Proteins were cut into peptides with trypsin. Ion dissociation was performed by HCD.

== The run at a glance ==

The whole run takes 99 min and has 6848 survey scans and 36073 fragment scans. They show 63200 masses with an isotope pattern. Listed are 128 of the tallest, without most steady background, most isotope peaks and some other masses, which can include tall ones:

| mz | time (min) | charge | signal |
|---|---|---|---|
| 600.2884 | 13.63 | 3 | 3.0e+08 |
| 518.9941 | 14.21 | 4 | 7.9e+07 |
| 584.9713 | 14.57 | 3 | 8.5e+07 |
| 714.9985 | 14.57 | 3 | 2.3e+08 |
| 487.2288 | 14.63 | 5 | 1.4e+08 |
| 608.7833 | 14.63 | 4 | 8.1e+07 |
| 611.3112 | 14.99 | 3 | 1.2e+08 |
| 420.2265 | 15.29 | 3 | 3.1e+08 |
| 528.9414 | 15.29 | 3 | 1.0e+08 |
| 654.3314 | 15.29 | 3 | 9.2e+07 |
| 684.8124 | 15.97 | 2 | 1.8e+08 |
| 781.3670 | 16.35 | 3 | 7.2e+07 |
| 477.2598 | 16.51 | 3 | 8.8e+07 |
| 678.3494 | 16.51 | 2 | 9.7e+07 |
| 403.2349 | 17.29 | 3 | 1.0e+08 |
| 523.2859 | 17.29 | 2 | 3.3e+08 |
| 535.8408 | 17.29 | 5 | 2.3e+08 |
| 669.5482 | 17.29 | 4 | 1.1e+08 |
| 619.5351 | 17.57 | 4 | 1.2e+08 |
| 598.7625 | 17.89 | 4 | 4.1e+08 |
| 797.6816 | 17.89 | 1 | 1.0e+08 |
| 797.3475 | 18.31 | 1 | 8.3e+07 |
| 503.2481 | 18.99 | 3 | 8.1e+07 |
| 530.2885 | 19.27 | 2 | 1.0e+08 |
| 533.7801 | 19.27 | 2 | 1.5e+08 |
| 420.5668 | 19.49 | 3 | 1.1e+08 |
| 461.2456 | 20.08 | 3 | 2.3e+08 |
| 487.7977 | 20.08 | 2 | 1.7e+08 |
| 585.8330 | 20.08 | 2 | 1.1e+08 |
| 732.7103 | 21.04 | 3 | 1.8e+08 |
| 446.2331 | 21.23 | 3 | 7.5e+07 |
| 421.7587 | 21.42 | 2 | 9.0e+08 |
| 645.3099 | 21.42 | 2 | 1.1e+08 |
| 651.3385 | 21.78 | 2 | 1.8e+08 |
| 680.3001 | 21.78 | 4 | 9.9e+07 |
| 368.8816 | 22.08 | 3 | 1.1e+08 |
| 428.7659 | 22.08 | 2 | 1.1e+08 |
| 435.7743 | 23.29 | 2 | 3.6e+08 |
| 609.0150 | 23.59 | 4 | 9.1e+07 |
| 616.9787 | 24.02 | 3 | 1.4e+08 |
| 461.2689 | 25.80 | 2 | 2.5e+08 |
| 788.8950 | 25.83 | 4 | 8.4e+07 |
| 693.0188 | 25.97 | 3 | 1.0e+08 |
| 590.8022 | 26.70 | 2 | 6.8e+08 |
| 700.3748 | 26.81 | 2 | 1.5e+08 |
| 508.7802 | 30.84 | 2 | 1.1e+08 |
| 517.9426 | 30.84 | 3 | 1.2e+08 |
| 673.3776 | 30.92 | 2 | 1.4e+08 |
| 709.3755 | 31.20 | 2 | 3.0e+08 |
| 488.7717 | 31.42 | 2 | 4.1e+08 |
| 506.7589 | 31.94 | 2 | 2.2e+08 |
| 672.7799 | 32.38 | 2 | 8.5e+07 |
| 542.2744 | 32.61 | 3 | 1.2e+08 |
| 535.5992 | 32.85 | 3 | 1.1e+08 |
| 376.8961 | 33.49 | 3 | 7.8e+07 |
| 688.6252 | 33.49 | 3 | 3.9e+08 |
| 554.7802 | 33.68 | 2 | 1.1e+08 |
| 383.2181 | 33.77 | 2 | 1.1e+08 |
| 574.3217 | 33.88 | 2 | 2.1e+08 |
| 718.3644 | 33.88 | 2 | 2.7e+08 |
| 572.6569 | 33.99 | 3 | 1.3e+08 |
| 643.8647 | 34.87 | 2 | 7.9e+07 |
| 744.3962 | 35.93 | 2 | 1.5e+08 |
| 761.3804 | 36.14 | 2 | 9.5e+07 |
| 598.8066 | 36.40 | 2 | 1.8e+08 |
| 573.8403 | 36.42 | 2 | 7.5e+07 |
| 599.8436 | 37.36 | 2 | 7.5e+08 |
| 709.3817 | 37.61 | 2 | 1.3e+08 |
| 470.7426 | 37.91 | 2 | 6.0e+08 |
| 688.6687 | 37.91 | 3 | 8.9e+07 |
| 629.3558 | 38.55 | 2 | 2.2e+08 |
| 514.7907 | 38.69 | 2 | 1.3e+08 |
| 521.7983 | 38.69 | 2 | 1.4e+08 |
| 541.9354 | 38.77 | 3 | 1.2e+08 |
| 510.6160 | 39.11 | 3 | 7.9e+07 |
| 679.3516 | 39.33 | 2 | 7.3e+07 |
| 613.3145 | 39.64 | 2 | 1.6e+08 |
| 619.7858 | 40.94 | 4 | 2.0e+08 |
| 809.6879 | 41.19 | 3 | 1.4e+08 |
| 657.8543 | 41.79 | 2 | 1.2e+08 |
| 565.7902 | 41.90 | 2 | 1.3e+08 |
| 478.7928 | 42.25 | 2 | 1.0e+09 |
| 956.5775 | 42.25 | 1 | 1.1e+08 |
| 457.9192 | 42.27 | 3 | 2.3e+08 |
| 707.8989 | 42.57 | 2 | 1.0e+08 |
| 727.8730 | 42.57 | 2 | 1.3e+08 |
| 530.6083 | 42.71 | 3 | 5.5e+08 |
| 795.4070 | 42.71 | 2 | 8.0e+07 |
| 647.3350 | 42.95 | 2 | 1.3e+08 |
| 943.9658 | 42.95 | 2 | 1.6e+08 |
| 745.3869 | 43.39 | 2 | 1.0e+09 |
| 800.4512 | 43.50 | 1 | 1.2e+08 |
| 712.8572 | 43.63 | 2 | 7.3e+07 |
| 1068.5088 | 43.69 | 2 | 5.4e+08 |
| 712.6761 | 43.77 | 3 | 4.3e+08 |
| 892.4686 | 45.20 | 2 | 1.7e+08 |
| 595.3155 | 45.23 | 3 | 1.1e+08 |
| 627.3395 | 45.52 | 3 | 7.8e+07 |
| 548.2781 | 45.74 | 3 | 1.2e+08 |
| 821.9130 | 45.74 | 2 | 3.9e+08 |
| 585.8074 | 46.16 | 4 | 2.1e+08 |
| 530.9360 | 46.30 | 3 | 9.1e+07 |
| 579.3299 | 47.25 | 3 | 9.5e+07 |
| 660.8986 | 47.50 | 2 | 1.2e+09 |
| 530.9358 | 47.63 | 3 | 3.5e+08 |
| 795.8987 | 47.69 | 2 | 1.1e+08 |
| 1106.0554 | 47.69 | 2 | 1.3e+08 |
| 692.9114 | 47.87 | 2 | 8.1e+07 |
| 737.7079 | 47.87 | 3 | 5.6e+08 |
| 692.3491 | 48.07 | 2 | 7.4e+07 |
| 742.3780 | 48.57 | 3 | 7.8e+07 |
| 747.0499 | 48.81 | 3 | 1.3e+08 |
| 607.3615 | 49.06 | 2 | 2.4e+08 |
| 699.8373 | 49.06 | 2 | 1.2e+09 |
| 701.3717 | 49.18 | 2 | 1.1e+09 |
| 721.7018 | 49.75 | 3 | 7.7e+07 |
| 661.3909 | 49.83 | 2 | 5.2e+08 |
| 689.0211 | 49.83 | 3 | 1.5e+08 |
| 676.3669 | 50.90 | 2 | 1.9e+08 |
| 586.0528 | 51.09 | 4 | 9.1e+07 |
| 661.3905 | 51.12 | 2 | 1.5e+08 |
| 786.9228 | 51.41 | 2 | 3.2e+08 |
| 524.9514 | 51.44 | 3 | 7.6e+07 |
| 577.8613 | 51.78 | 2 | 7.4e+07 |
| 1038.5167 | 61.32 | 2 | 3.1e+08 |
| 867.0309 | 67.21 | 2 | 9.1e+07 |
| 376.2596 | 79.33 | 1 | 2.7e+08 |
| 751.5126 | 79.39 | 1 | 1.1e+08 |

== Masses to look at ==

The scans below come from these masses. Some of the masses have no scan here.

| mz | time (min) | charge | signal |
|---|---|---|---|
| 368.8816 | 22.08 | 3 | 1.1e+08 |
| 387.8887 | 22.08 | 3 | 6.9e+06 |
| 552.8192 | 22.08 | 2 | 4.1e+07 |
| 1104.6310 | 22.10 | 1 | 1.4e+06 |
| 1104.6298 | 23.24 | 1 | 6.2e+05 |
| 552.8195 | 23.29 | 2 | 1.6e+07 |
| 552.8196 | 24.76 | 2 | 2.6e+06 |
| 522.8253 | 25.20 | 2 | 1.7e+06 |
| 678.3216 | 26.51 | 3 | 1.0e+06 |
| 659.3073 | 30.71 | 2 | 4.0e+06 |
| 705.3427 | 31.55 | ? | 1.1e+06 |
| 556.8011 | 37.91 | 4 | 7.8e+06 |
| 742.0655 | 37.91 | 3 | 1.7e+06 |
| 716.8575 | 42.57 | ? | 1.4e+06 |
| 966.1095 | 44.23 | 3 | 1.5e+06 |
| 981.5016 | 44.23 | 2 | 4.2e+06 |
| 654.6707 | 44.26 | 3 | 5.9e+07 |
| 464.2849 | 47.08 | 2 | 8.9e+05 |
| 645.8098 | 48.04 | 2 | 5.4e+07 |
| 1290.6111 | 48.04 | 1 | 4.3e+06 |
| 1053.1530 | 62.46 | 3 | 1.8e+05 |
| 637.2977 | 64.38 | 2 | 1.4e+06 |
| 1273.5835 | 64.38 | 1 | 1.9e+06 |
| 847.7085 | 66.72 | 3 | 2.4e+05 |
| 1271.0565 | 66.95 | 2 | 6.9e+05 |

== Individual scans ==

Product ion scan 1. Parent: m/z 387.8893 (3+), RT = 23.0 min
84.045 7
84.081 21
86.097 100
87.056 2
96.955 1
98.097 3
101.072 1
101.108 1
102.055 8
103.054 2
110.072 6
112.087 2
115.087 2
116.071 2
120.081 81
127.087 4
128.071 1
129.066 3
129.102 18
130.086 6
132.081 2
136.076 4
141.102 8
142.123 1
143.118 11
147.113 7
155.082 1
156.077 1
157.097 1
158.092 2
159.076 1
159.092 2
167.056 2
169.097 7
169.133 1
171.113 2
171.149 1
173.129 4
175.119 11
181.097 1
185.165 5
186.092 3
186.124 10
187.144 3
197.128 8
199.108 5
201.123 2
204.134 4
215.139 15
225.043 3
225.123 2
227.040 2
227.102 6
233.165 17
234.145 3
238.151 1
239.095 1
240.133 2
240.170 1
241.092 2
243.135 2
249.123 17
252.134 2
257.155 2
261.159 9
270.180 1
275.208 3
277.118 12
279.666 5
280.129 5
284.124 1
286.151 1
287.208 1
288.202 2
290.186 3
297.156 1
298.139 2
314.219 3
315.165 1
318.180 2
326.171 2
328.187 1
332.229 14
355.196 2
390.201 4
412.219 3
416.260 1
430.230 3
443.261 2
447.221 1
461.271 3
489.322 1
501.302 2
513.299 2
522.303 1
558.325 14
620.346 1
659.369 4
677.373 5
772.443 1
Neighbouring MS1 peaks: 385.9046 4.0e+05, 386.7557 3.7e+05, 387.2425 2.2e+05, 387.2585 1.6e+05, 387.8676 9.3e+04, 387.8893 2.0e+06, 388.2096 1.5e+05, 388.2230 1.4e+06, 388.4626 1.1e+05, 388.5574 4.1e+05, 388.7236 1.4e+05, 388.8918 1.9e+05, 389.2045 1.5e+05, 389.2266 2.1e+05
First choice: LFEITPEK(+57.02)K (moderate)
Marked peaks:
84.045: immonium E-18
84.081: immonium K-17
86.097: immonium L/I
101.108: immonium K
102.055: immonium E
120.081: immonium F
129.102: y1-18
130.086: y1-17
147.113: y1
171.113: int TP-28
181.097: int TP-18
187.144: int IT-28
197.128: int IT-18
199.108: int TP
215.139: int IT
225.123: int EI-18
227.102: int PE
233.165: a2
243.135: int EI
249.123: int FE-28
261.159: b2
277.118: int FE
279.666: y4^2+
297.156: int EK(+57.02)-18
314.219: y2-18
315.165: int EK(+57.02)
332.229: y2
390.201: b3
412.219: int PEK(+57.02)
443.261: y3-18
461.271: y3
558.325: y4
659.369: y5

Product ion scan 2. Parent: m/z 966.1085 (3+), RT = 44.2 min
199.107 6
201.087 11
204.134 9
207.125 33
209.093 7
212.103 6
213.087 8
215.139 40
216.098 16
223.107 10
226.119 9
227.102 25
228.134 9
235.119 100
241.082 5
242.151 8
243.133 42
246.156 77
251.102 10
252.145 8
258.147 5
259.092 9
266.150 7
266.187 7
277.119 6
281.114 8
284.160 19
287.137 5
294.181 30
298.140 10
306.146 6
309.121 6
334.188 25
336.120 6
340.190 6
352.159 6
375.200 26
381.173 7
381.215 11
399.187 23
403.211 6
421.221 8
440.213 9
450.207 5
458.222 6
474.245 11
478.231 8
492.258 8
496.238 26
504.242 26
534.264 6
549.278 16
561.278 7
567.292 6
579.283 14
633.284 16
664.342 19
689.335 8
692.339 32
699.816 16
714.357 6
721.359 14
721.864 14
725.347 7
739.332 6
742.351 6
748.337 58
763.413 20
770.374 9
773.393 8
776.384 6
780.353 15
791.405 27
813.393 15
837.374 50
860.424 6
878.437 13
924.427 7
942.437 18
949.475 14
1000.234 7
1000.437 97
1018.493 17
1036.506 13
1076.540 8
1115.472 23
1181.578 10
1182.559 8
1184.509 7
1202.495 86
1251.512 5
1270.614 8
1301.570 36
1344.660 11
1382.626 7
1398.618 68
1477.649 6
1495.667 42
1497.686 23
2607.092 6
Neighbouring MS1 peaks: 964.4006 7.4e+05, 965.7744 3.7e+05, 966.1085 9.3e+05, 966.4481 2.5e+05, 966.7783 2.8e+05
First choice: IESQPHVSASYAEPPVSDYGFEEEAR isolated at M+2 (very strong)
Marked peaks:
199.107: int EP-28
201.087: int AE
207.125: int PH-28
209.093: int EP-18
215.139: a2
216.098: int SQ
223.107: int SY-28
226.119: int QP
227.102: int EP
235.119: int PH
241.082: int EE-18
243.133: b2
246.156: y2
251.102: int SY
258.147: int VSA
259.092: int EE
266.150: int PVS-18
277.119: int FE
284.160: int PVS
294.181: int PPV
298.140: int AEP
334.188: int PHV
336.120: int DYG
375.200: y3
381.215: int PPVS
399.187: int PVSD
421.221: int PHVS
440.213: b4-18
450.207: int SQPH
458.222: b4
492.258: int PHVSA
496.238: int PPVSD
504.242: y4
633.284: y5
664.342: a6
692.339: b6
699.816: y12^2+
739.332: y13-18^2+
748.337: y13^2+
763.413: a7
773.393: b7-18
780.353: y6
791.405: b7
837.374: y7
860.424: b8-18
878.437: b8
949.475: b9
1000.437: y8
1018.493: b10-18
1036.506: b10
1115.472: y9
1202.495: y10
1270.614: b12
1301.570: y11
1382.626: b13-17
1398.618: y12
1477.649: y13-18
1495.667: y13

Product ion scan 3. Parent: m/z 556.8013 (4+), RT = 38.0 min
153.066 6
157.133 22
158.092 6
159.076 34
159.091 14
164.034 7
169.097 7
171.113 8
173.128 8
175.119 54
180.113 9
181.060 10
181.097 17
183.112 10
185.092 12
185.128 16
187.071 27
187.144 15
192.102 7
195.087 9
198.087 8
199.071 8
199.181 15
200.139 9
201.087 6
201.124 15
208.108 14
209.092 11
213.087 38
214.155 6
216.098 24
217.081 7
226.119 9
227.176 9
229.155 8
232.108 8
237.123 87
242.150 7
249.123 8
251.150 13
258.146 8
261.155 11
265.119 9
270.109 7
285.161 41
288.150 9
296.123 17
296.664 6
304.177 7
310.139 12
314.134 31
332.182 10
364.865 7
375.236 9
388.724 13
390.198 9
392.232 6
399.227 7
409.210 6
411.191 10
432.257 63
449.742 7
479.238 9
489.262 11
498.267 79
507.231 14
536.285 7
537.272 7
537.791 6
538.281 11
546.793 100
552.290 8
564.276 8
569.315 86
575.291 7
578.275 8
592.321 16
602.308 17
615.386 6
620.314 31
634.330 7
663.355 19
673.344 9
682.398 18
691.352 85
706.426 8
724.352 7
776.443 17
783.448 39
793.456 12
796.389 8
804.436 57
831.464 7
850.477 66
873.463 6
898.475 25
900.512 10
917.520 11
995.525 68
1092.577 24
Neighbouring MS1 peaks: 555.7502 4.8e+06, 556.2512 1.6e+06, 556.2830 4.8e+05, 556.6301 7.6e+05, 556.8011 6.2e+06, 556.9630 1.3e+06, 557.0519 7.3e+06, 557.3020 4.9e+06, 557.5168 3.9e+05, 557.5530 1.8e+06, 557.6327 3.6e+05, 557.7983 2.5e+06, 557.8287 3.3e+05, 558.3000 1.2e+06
First choice: GGGPTHLAILSQPPDTIHGSLR (very strong)
Marked peaks:
157.133: int LA-28
158.092: y1-17
173.128: int LS-28
175.119: y1
183.112: int LS-18
185.092: int PD-28
185.128: int LA
195.087: int HG
198.087: int SQ-18
199.071: int DT-18
199.181: int IL-28
201.124: int LS
213.087: int PD
216.098: int SQ
217.081: int DT
226.119: int QP
227.176: int IL
251.150: int HL
258.146: int GSL
285.161: y5^2+
296.123: int PDT-18
310.139: int PPD
314.134: int PDT
364.865: y10^3+
375.236: y3
411.191: int PPDT
432.257: y4
449.742: y8^2+
479.238: a6
489.262: y9-18^2+
498.267: y9^2+
507.231: b6
537.791: y10-18^2+
538.281: y10-17^2+
546.793: y10^2+
564.276: int PDTIH
569.315: y5
592.321: a7
602.308: b7-18
620.314: b7
663.355: a8
673.344: b8-18
682.398: y6
691.352: b8
776.443: a9
783.448: y7
804.436: b9
850.477: y16-18^2+
898.475: y8
917.520: b10
995.525: y9
1092.577: y10

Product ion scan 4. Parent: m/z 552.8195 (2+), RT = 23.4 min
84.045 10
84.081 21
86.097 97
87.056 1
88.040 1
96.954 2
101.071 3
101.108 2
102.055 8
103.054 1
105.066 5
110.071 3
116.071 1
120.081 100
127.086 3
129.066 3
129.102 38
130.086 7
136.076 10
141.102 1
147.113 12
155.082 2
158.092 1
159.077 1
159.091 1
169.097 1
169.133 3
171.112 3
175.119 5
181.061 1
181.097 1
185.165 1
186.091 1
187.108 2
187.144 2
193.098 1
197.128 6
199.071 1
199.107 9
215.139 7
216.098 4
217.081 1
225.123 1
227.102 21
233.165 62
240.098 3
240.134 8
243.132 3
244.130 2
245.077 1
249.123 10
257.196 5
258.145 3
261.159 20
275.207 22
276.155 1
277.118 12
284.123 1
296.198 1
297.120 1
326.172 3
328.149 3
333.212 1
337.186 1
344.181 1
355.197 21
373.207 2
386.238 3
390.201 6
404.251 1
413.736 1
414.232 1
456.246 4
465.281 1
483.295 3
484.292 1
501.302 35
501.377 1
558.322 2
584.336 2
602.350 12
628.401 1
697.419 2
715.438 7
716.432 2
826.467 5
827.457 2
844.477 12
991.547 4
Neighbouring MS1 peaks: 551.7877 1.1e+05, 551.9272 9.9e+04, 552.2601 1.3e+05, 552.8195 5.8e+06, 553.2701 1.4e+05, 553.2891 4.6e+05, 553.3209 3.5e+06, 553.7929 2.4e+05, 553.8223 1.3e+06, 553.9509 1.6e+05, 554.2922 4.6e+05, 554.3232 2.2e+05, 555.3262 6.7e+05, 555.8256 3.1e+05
First choice: LFEITPEKK (very strong)
Marked peaks:
84.045: immonium E-18
84.081: immonium K-17
86.097: immonium L/I
101.108: immonium K
102.055: immonium E
120.081: immonium F
129.102: y1-18
130.086: y1-17
147.113: y1
171.112: int TP-28
181.097: int TP-18
187.144: int IT-28
197.128: int IT-18
199.107: int TP
215.139: int IT
225.123: int EI-18
227.102: int PE
233.165: a2
240.134: int EK-18
243.132: int EI
249.123: int FE-28
257.196: y2-18
258.145: int EK
261.159: b2
275.207: y2
277.118: int FE
326.172: int EIT-18
328.149: int TPE
337.186: int PEK-18
344.181: int EIT
355.197: int PEK
386.238: y3-18
390.201: b3
404.251: y3
413.736: y7-18^2+
414.232: y7-17^2+
456.246: int TPEK
483.295: y4-18
501.302: y4
584.336: y5-18
602.350: y5
697.419: y6-18
715.438: y6
826.467: y7-18
827.457: y7-17
844.477: y7
991.547: y8

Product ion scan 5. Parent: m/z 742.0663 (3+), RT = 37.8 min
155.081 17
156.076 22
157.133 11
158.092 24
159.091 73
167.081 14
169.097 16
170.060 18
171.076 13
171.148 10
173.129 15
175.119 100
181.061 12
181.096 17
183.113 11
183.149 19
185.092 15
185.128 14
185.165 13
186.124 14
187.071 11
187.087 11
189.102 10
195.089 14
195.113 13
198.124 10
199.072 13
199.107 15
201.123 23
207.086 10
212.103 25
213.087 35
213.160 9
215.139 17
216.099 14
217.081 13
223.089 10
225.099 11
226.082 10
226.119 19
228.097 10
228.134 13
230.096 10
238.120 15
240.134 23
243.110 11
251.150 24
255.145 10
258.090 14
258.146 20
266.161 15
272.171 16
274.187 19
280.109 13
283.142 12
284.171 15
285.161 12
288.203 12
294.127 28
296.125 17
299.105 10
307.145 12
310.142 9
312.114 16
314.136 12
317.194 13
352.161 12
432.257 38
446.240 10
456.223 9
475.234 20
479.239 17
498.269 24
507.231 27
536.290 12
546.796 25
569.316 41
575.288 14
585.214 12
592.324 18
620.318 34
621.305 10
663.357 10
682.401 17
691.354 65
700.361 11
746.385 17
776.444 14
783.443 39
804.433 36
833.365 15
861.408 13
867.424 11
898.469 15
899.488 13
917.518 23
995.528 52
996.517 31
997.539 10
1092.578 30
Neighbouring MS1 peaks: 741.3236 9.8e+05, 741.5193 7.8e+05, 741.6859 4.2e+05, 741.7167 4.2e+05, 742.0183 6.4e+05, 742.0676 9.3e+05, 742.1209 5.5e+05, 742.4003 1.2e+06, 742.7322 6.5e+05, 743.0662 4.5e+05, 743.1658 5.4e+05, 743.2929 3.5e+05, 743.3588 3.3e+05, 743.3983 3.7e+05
The same neutral mass as scan 3, in a different charge state and at about the same time. The peaks in common include that scan's y5^2+, y6, y7, y8, y9, y9^2+, y10 and y10^2+.
First choice: GGGPTHLAILSQPPDTIHGSLR (very strong)
Marked peaks:
158.092: y1-17
175.119: y1
212.103: int GGP
240.134: int GSL-18
258.146: int GSL
285.161: y5^2+
288.203: y2
296.125: int PDT-18
310.142: int PPD
314.136: int PDT
352.161: b5-18
432.257: y4
479.239: a6
498.269: y9^2+
507.231: b6
546.796: y10^2+
569.316: y5
592.324: a7
620.318: b7
663.357: a8
682.401: y6
691.354: b8
776.444: a9
783.443: y7
804.433: b9
898.469: y8
917.518: b10
995.528: y9
1092.578: y10

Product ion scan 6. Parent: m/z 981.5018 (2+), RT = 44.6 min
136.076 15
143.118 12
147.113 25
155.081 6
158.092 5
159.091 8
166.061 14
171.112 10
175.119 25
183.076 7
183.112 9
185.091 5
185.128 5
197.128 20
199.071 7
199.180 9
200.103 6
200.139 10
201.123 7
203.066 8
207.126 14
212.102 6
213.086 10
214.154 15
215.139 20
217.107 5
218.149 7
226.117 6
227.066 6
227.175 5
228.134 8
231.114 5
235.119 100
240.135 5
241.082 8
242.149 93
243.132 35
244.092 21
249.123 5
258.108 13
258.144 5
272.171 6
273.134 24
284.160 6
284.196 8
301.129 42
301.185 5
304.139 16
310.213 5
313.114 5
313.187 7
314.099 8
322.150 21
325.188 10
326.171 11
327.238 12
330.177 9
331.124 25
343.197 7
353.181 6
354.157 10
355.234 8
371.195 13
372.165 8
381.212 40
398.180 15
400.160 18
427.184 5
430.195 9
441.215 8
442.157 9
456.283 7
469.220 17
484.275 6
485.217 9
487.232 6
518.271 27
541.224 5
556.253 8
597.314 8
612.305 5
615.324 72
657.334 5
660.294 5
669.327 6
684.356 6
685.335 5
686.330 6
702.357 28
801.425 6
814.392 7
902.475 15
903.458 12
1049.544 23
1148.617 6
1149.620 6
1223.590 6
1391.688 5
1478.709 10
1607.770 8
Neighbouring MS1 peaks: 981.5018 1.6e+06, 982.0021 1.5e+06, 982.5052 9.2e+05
First choice: AGILESDQVFTVSPHYAK (very strong)
Marked peaks:
136.076: immonium Y
147.113: y1
200.139: y2-18
201.123: y2-17
214.154: a3
218.149: y2
242.149: b3
284.160: int VSP
284.196: int GIL
304.139: int SPH-18
313.114: int SDQ-18
322.150: int SPH
327.238: a4
331.124: int SDQ
355.234: b4
372.165: int HYA
381.212: y3
398.180: int PHY
430.195: int SDQV
456.283: a5
469.220: int PHYA
484.275: b5
485.217: int SPHY
518.271: y4
615.324: y5
685.335: y6-17
686.330: b7
702.357: y6
801.425: y7
814.392: b8
902.475: y8
1049.544: y9
1148.617: y10
1149.620: y10 isotope
1391.688: y12
1478.709: y13
1607.770: y14

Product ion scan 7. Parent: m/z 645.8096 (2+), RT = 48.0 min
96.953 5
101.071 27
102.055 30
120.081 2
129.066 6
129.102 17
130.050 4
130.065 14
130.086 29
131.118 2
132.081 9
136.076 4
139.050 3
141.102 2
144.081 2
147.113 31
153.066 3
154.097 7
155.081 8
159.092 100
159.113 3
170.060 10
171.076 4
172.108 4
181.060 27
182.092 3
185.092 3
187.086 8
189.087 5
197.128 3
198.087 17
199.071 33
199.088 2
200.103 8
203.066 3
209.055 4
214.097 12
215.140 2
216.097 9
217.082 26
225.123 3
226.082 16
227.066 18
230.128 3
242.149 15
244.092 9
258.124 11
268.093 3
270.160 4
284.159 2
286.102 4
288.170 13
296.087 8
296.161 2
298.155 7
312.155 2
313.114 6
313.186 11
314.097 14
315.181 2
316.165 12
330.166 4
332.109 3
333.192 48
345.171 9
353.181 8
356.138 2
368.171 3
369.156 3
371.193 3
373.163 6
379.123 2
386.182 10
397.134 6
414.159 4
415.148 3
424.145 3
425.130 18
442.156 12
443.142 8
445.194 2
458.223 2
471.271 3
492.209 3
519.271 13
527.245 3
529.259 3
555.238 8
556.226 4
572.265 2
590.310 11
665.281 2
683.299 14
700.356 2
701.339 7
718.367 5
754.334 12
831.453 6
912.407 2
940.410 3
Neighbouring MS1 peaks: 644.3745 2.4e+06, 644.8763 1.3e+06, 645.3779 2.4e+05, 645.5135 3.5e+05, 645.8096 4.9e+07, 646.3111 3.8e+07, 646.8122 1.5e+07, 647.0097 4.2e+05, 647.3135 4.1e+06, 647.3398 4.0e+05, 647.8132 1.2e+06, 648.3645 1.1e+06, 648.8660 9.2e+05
First choice: QDSELQAWWK (very strong)
Marked peaks:
101.071: a1
102.055: immonium E
129.102: y1-18
130.086: y1-17
147.113: y1
159.092: immonium W
172.108: int QA-28
189.087: int SE-28
199.071: int SE-18
200.103: int QA
203.066: int DS
216.097: a2
217.082: int SE
226.082: b2-18
227.066: b2-17
230.128: int AW-28
242.149: int LQ
244.092: b2
258.124: int AW
312.155: int SEL-18
313.114: b3-18
313.186: int LQA
314.097: b3-17
315.181: y2-18
316.165: y2-17
330.166: int SEL
332.109: int DSE
333.192: y2
345.171: int WW-28
353.181: int ELQ-18
371.193: int ELQ
373.163: int WW
386.182: int QAW
442.156: b4-18
443.142: b4-17
445.194: int DSEL
458.223: int SELQ
519.271: y3
555.238: b5-18
556.226: b5-17
572.265: int QAWW
590.310: y4
683.299: b6-18
701.339: y5-17
718.367: y5
754.334: b7-18
831.453: y6
940.410: b8-18

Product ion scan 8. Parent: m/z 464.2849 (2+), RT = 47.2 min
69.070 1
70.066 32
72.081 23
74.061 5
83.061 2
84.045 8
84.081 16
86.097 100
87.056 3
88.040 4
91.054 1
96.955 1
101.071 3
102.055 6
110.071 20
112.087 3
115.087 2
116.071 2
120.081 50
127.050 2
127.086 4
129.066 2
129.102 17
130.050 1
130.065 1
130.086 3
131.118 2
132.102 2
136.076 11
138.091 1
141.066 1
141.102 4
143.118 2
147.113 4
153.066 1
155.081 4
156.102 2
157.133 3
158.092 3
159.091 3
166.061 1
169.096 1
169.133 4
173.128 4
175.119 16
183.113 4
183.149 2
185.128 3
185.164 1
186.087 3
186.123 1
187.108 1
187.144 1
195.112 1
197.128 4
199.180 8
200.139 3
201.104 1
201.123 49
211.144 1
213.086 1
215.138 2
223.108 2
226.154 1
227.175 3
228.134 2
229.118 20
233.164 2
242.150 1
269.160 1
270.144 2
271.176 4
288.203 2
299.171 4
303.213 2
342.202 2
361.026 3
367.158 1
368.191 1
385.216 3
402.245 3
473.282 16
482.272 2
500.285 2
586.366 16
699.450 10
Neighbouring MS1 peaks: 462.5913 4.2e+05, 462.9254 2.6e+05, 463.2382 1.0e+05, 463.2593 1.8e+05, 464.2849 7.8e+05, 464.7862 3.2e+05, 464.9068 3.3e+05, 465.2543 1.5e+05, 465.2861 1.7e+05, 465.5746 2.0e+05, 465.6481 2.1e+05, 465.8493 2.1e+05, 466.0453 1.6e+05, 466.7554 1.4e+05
First choice: DLLLANLR (very strong)
Marked peaks:
86.097: immonium L/I
87.056: immonium N
88.040: a1
112.087: immonium R-17
157.133: int LA-28
158.092: y1-17
175.119: y1
185.128: int LA
186.087: int AN
199.180: int LL-28
200.139: int NL-28
201.123: a2
227.175: int LL
228.134: int NL
229.118: b2
271.176: y2-17
288.203: y2
299.171: int LAN
342.202: b3
385.216: y3-17
402.245: y3
473.282: y4
586.366: y5
699.450: y6

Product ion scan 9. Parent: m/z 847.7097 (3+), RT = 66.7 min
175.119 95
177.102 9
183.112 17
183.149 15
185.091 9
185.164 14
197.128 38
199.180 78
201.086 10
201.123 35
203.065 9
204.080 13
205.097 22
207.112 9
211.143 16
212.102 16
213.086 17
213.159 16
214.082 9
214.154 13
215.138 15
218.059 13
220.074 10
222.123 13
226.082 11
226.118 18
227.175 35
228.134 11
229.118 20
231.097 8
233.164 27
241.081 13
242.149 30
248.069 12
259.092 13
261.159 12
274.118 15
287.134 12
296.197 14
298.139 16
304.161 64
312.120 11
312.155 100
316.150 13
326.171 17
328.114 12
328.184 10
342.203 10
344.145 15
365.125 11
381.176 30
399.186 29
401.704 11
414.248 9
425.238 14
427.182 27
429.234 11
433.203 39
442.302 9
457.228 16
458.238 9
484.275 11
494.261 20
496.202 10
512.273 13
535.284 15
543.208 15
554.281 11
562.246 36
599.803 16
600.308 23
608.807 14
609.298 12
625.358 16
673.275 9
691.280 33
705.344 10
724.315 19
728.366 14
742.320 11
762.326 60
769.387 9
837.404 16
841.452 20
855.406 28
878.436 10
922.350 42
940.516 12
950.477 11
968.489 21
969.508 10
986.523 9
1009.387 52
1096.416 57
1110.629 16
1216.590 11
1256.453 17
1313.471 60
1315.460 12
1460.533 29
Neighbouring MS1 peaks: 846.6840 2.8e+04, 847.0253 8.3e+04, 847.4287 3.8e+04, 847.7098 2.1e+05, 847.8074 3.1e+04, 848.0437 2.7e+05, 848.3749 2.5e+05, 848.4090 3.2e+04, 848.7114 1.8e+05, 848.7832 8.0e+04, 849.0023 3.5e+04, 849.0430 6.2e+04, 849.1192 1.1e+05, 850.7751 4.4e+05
First choice: LLDDPVDSIIFGC(+57.02)SSC(+57.02)AEEEER (very strong)
Marked peaks:
175.119: y1
177.102: int FG-28
183.112: int SI-18
185.091: int DP-28
197.128: int PV
199.180: a2
201.086: int AE
201.123: int SI
203.065: int DS
205.097: int FG
213.086: int DP
218.059: int GC(+57.02)
220.074: int C(+57.02)S-28
227.175: b2
229.118: int LD
231.097: int EE-28
233.164: int IF-28
241.081: int EE-18
248.069: int C(+57.02)S
259.092: int EE
261.159: int IF
287.134: y2-17
298.139: int DSI-18
304.161: y2
312.155: int DPV
316.150: int DSI
328.114: int DDP
342.203: b3
344.145: int LDD
365.125: int FGC(+57.02)
399.186: int PVDS
427.182: int DDPV
429.234: a4
433.203: y3
457.228: b4
512.273: int PVDSI
554.281: b5
562.246: y4
625.358: int PVDSII
673.275: y5-18
762.326: y6
837.404: b8-18
855.406: b8
922.350: y7
950.477: b9-18
968.489: b9
1009.387: y8
1096.416: y9
1256.453: y10
1313.471: y11
1460.533: y12

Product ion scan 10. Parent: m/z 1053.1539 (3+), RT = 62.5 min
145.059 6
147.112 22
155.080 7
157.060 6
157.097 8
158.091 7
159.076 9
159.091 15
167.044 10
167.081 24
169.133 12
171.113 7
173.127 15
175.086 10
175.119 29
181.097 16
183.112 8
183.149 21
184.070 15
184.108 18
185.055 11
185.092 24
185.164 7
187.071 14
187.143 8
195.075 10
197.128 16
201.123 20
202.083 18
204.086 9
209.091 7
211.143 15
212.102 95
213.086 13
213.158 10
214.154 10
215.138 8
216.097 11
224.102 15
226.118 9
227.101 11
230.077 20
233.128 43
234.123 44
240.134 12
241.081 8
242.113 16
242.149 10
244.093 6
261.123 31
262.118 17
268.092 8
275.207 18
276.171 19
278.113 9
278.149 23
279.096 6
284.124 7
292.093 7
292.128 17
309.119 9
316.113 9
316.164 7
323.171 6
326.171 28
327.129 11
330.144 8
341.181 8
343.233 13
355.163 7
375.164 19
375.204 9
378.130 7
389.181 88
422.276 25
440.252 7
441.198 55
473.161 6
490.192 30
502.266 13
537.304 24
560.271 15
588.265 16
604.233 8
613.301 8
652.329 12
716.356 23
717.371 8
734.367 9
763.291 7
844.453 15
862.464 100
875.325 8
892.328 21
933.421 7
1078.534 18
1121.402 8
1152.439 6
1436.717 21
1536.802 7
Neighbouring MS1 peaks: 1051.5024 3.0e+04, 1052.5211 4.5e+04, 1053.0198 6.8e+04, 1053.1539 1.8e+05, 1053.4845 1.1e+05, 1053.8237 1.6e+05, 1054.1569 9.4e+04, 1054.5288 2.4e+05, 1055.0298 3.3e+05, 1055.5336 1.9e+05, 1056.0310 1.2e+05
First choice: NDPNYDSGEEPYQLVGTTVTDPLDDFKK (strong)
Marked peaks:
147.112: y1
202.083: a2
230.077: b2
275.207: y2
309.119: b3-18
316.113: int GEE
326.171: int DPL
327.129: b3
375.164: int PNY
378.130: int DDF
389.181: int PYQ
422.276: y3
441.198: int DPLD
490.192: int DPNY
502.266: int PYQL
537.304: y4
588.265: int PLDDF
604.233: b5
652.329: y5
716.356: int PLDDFK
844.453: y7-18
862.464: y7
1078.534: y9
1121.402: b10
1436.717: y13

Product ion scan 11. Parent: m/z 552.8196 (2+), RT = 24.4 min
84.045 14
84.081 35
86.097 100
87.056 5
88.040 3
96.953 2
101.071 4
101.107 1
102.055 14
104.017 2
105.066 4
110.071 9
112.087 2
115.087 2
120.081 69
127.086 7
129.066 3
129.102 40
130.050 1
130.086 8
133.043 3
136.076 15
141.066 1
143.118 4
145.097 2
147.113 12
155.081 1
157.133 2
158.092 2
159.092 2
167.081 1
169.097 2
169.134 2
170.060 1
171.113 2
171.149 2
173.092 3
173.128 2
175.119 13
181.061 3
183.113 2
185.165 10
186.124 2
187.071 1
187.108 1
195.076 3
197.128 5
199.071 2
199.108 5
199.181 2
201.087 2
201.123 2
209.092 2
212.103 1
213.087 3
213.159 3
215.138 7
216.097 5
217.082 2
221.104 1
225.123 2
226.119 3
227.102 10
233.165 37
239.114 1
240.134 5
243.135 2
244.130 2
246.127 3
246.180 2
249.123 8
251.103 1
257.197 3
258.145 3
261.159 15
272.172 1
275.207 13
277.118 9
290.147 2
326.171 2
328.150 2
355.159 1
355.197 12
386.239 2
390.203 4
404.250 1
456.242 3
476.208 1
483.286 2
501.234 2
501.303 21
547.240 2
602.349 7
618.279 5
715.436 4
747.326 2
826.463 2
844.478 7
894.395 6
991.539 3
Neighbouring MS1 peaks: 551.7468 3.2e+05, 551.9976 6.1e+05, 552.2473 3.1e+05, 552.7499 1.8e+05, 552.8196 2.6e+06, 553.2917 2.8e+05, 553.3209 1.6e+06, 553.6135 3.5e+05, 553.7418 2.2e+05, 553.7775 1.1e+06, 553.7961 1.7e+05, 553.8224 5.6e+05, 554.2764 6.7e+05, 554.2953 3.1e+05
The same precursor as scan 4. Shared peaks include scan 4's y1, y2, y3, y4, y5, y6, y7 and y8.
First choice: LFEITPEKK (very strong)
Marked peaks:
84.045: immonium E-18
84.081: immonium K-17
86.097: immonium L/I
101.107: immonium K
102.055: immonium E
120.081: immonium F
129.102: y1-18
130.086: y1-17
147.113: y1
171.113: int TP-28
197.128: int IT-18
199.108: int TP
209.092: int PE-18
215.138: int IT
225.123: int EI-18
227.102: int PE
233.165: a2
240.134: int EK-18
243.135: int EI
249.123: int FE-28
257.197: y2-18
258.145: int EK
261.159: b2
275.207: y2
277.118: int FE
328.150: int TPE
355.197: int PEK
386.239: y3-18
390.203: b3
404.250: y3
456.242: int TPEK
483.286: y4-18
501.303: y4
602.349: y5
715.436: y6
826.463: y7-18
844.478: y7
991.539: y8

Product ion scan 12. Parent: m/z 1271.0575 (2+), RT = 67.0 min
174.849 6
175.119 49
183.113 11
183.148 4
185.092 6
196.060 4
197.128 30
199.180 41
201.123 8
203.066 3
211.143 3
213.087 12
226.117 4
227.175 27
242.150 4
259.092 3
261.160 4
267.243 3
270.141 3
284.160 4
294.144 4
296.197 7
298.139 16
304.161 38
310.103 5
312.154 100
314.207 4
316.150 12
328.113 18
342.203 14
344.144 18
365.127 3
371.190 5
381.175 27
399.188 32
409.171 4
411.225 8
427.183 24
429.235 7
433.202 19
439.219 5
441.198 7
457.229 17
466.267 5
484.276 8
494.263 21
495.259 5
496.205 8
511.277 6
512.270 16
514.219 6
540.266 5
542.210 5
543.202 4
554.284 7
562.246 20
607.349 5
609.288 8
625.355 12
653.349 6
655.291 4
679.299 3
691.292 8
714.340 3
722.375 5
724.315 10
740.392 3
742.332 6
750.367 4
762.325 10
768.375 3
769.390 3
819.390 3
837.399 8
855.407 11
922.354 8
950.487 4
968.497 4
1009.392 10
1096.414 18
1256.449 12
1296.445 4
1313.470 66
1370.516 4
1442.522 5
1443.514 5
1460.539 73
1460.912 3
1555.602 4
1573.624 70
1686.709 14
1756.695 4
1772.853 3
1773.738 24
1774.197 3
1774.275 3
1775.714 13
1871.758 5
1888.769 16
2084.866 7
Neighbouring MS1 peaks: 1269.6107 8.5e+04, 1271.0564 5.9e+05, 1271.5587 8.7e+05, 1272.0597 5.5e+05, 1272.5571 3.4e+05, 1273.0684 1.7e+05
The same neutral mass as scan 9, at another charge and at about the same time. Shared peaks include scan 9's y4, y6, y7, y8, y9, y10, y11 and y12.
First choice: LLDDPVDSIIFGC(+57.02)SSC(+57.02)AEEEER (very strong)
Marked peaks:
175.119: y1
183.113: int SI-18
185.092: int DP-28
197.128: int PV
199.180: a2
201.123: int SI
203.066: int DS
213.087: int DP
227.175: b2
259.092: int EE
261.160: int IF
298.139: int DSI-18
304.161: y2
312.154: int DPV
314.207: a3
316.150: int DSI
328.113: int DDP
342.203: b3
344.144: int LDD
365.127: int FGC(+57.02)
399.188: int PVDS
427.183: int DDPV
429.235: a4
433.202: y3
439.219: b4-18
441.198: int LDDP
457.229: b4
512.270: int PVDSI
554.284: b5
562.246: y4
625.355: a6
653.349: b6
691.292: y5
750.367: b7-18
762.325: y6
768.375: b7
837.399: b8-18
855.407: b8
922.354: y7
950.487: b9-18
968.497: b9
1009.392: y8
1096.414: y9
1256.449: y10
1296.445: y11-17
1313.470: y11
1442.522: y12-18
1443.514: y12-17
1460.539: y12
1555.602: y13-18
1573.624: y13
1686.709: y14
1773.738: y15
1888.769: y16

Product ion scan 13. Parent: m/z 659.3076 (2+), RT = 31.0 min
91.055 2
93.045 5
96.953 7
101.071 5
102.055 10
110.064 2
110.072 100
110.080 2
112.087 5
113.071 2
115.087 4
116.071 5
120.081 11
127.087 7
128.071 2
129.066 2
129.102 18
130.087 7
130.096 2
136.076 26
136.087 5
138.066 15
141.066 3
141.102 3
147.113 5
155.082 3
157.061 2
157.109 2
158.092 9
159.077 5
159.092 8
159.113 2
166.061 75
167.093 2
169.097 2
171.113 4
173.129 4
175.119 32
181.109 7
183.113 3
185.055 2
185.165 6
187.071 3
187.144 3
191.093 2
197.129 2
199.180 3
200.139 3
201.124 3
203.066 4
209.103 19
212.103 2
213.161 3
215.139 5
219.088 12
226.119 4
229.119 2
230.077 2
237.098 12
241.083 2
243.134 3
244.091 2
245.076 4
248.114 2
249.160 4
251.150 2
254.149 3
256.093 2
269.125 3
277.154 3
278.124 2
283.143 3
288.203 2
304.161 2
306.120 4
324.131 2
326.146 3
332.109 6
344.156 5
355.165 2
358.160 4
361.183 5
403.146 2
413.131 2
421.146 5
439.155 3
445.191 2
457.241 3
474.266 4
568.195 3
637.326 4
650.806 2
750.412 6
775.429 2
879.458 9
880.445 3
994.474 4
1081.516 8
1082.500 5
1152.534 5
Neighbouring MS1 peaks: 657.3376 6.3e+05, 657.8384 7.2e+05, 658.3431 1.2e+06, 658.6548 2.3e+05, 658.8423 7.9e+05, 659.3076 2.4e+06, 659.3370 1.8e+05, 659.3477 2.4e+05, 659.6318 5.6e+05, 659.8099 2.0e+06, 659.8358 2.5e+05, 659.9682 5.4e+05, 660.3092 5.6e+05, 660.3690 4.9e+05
First choice: (+27.99)-HASDELYLGER (moderate); alternatively (+27.99)-HASDEIYLGER (very weak)
Leucine and isoleucine cannot be told apart here.
Marked peaks for the first candidate:
102.055: immonium E
110.072: immonium H
112.087: immonium R-17
136.076: immonium Y
138.066: a1
141.066: int AS-18
157.109: y1-18
158.092: y1-17
159.077: int AS
166.061: b1
171.113: int LG
175.119: y1
185.055: int SD-18
187.071: int GE
203.066: int SD
209.103: a2
215.139: int EL-28
219.088: b2-18
237.098: b2
243.134: int EL
245.076: int DE
249.160: int LY-28
277.154: int LY
304.161: y2
306.120: b3-18
324.131: b3
332.109: int SDE
344.156: y3-17
358.160: int DEL
361.183: y3
403.146: int ASDE
421.146: b4-18
439.155: b4
445.191: int SDEL
457.241: y4-17
474.266: y4
568.195: b5
637.326: y5
750.412: y6
879.458: y7
994.474: y8
1081.516: y9

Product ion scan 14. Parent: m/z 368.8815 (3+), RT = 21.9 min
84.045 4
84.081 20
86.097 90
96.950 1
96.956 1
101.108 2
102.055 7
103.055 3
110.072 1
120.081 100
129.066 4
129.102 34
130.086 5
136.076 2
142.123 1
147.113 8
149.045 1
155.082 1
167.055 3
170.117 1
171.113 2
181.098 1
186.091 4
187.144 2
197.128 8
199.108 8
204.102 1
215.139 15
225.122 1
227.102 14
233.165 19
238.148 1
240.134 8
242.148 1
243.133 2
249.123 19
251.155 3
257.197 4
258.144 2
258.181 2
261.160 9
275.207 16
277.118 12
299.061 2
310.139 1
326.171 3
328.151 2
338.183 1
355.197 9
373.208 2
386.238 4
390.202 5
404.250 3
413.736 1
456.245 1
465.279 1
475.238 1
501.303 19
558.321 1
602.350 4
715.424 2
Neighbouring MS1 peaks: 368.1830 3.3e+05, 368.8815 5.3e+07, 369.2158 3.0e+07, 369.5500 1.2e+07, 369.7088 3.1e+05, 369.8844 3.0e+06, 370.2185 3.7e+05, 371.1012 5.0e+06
Same neutral mass as scan 4, in a different charge state. The peaks in common include scan 4's b2, b3, y1, y2, y3, y4 and y5.
First choice: LFEITPEKK (very strong)
Marked peaks:
84.045: immonium E-18
84.081: immonium K-17
86.097: immonium L/I
101.108: immonium K
102.055: immonium E
120.081: immonium F
129.102: y1-18
130.086: y1-17
147.113: y1
171.113: int TP-28
181.098: int TP-18
187.144: int IT-28
197.128: int IT-18
199.108: int TP
215.139: int IT
225.122: int EI-18
227.102: int PE
233.165: a2
240.134: int EK-18
242.148: y4-18^2+
243.133: int EI
249.123: int FE-28
251.155: y4^2+
257.197: y2-18
258.144: int EK
258.181: y2-17
261.160: b2
275.207: y2
277.118: int FE
310.139: int TPE-18
328.151: int TPE
355.197: int PEK
386.238: y3-18
390.202: b3
404.250: y3
413.736: y7-18^2+
456.245: int TPEK
501.303: y4
602.350: y5

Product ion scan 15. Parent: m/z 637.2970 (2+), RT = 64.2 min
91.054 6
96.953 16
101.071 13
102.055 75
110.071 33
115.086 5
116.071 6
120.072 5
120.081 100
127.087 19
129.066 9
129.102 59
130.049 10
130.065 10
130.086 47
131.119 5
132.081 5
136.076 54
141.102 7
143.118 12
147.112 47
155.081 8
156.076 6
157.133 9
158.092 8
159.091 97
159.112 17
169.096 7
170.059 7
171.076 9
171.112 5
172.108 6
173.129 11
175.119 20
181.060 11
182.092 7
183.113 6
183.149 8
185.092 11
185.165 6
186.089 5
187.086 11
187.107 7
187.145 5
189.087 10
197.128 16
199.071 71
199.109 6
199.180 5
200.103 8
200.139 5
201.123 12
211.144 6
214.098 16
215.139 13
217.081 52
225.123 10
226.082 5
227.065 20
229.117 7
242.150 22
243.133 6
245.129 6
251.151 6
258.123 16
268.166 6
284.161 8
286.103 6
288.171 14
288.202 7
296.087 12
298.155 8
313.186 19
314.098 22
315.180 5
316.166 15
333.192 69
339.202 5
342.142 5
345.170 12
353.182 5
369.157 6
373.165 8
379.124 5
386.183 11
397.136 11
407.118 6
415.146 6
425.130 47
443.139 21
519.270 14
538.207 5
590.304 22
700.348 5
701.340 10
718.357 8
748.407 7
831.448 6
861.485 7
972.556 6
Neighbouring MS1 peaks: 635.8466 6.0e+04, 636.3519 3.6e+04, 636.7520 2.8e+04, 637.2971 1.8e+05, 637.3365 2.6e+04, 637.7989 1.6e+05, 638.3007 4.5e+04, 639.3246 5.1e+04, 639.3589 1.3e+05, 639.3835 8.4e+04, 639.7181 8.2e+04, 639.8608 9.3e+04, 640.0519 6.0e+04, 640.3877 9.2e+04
Compared with scan 7, the neutral mass is about 17.03 Da lighter. The peaks in common include that scan's y1, y2, y3, y4, y5 and y6. Shifted by that mass: that scan's b2 to 227.065.
First choice: (-17.03)-QDSELQAWWK (very strong)
Marked peaks:
101.071: immonium Q
102.055: immonium E
129.102: y1-18
130.086: y1-17
147.112: y1
159.091: immonium W
199.071: a2
227.065: b2
286.103: a3
296.087: b3-18
313.186: int LQA
314.098: b3
315.180: y2-18
316.166: y2-17
333.192: y2
386.183: int QAW
415.146: a4
425.130: b4-18
443.139: b4
519.270: y3
538.207: b5-18
590.304: y4
701.340: y5-17
718.357: y5
831.448: y6

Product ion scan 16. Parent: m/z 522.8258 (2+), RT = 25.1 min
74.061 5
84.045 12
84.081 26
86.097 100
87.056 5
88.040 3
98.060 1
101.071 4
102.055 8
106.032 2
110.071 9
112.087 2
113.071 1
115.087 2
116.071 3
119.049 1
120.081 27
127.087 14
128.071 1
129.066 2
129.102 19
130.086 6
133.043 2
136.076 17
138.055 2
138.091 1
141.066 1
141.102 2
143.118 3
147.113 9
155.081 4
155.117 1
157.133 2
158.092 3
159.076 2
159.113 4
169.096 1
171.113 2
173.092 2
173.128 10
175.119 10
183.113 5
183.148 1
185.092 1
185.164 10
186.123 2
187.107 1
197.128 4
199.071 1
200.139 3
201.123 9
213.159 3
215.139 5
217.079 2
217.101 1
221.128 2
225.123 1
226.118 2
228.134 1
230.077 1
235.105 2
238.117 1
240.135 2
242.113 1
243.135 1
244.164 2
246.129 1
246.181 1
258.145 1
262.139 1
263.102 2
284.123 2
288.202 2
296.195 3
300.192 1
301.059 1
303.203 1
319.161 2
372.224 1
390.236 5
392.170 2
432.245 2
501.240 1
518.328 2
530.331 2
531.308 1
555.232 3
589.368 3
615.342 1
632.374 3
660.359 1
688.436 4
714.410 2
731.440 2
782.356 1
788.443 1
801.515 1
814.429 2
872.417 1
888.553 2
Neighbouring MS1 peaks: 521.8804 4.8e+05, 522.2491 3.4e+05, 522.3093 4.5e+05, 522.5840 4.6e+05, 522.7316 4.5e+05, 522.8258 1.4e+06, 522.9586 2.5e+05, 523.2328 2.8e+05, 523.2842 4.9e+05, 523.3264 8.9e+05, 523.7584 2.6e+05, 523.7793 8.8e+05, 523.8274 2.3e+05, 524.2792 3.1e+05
First choice: no confident match

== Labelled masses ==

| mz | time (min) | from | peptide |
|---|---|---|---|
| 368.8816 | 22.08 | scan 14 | LFEITPEKK |
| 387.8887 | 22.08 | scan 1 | LFEITPEK(+57.02)K (uncertain) |
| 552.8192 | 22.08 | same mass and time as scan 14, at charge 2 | LFEITPEKK |
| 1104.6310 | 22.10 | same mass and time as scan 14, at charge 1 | LFEITPEKK |
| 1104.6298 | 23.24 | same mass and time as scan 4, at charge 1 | LFEITPEKK |
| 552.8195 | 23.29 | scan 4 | LFEITPEKK |
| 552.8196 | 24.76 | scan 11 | LFEITPEKK |
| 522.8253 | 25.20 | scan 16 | unknown |
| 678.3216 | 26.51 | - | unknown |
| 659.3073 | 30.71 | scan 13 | (+27.99)-HASDELYLGER (I or L uncertain) |
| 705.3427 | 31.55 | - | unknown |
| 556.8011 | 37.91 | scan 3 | GGGPTHLAILSQPPDTIHGSLR |
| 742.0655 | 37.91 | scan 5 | GGGPTHLAILSQPPDTIHGSLR |
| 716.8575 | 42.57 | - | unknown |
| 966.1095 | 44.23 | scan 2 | IESQPHVSASYAEPPVSDYGFEEEAR isolated at M+2 |
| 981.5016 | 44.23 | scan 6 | AGILESDQVFTVSPHYAK |
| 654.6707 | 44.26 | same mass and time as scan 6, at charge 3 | AGILESDQVFTVSPHYAK |
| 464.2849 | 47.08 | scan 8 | DLLLANLR |
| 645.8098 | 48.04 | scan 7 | QDSELQAWWK |
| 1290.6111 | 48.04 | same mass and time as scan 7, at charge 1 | QDSELQAWWK |
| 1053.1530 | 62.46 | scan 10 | NDPNYDSGEEPYQLVGTTVTDPLDDFKK |
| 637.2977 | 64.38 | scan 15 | (-17.03)-QDSELQAWWK |
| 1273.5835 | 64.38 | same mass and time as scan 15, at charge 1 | (-17.03)-QDSELQAWWK |
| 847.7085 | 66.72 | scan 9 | LLDDPVDSIIFGC(+57.02)SSC(+57.02)AEEEER |
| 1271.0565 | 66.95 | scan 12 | LLDDPVDSIIFGC(+57.02)SSC(+57.02)AEEEER |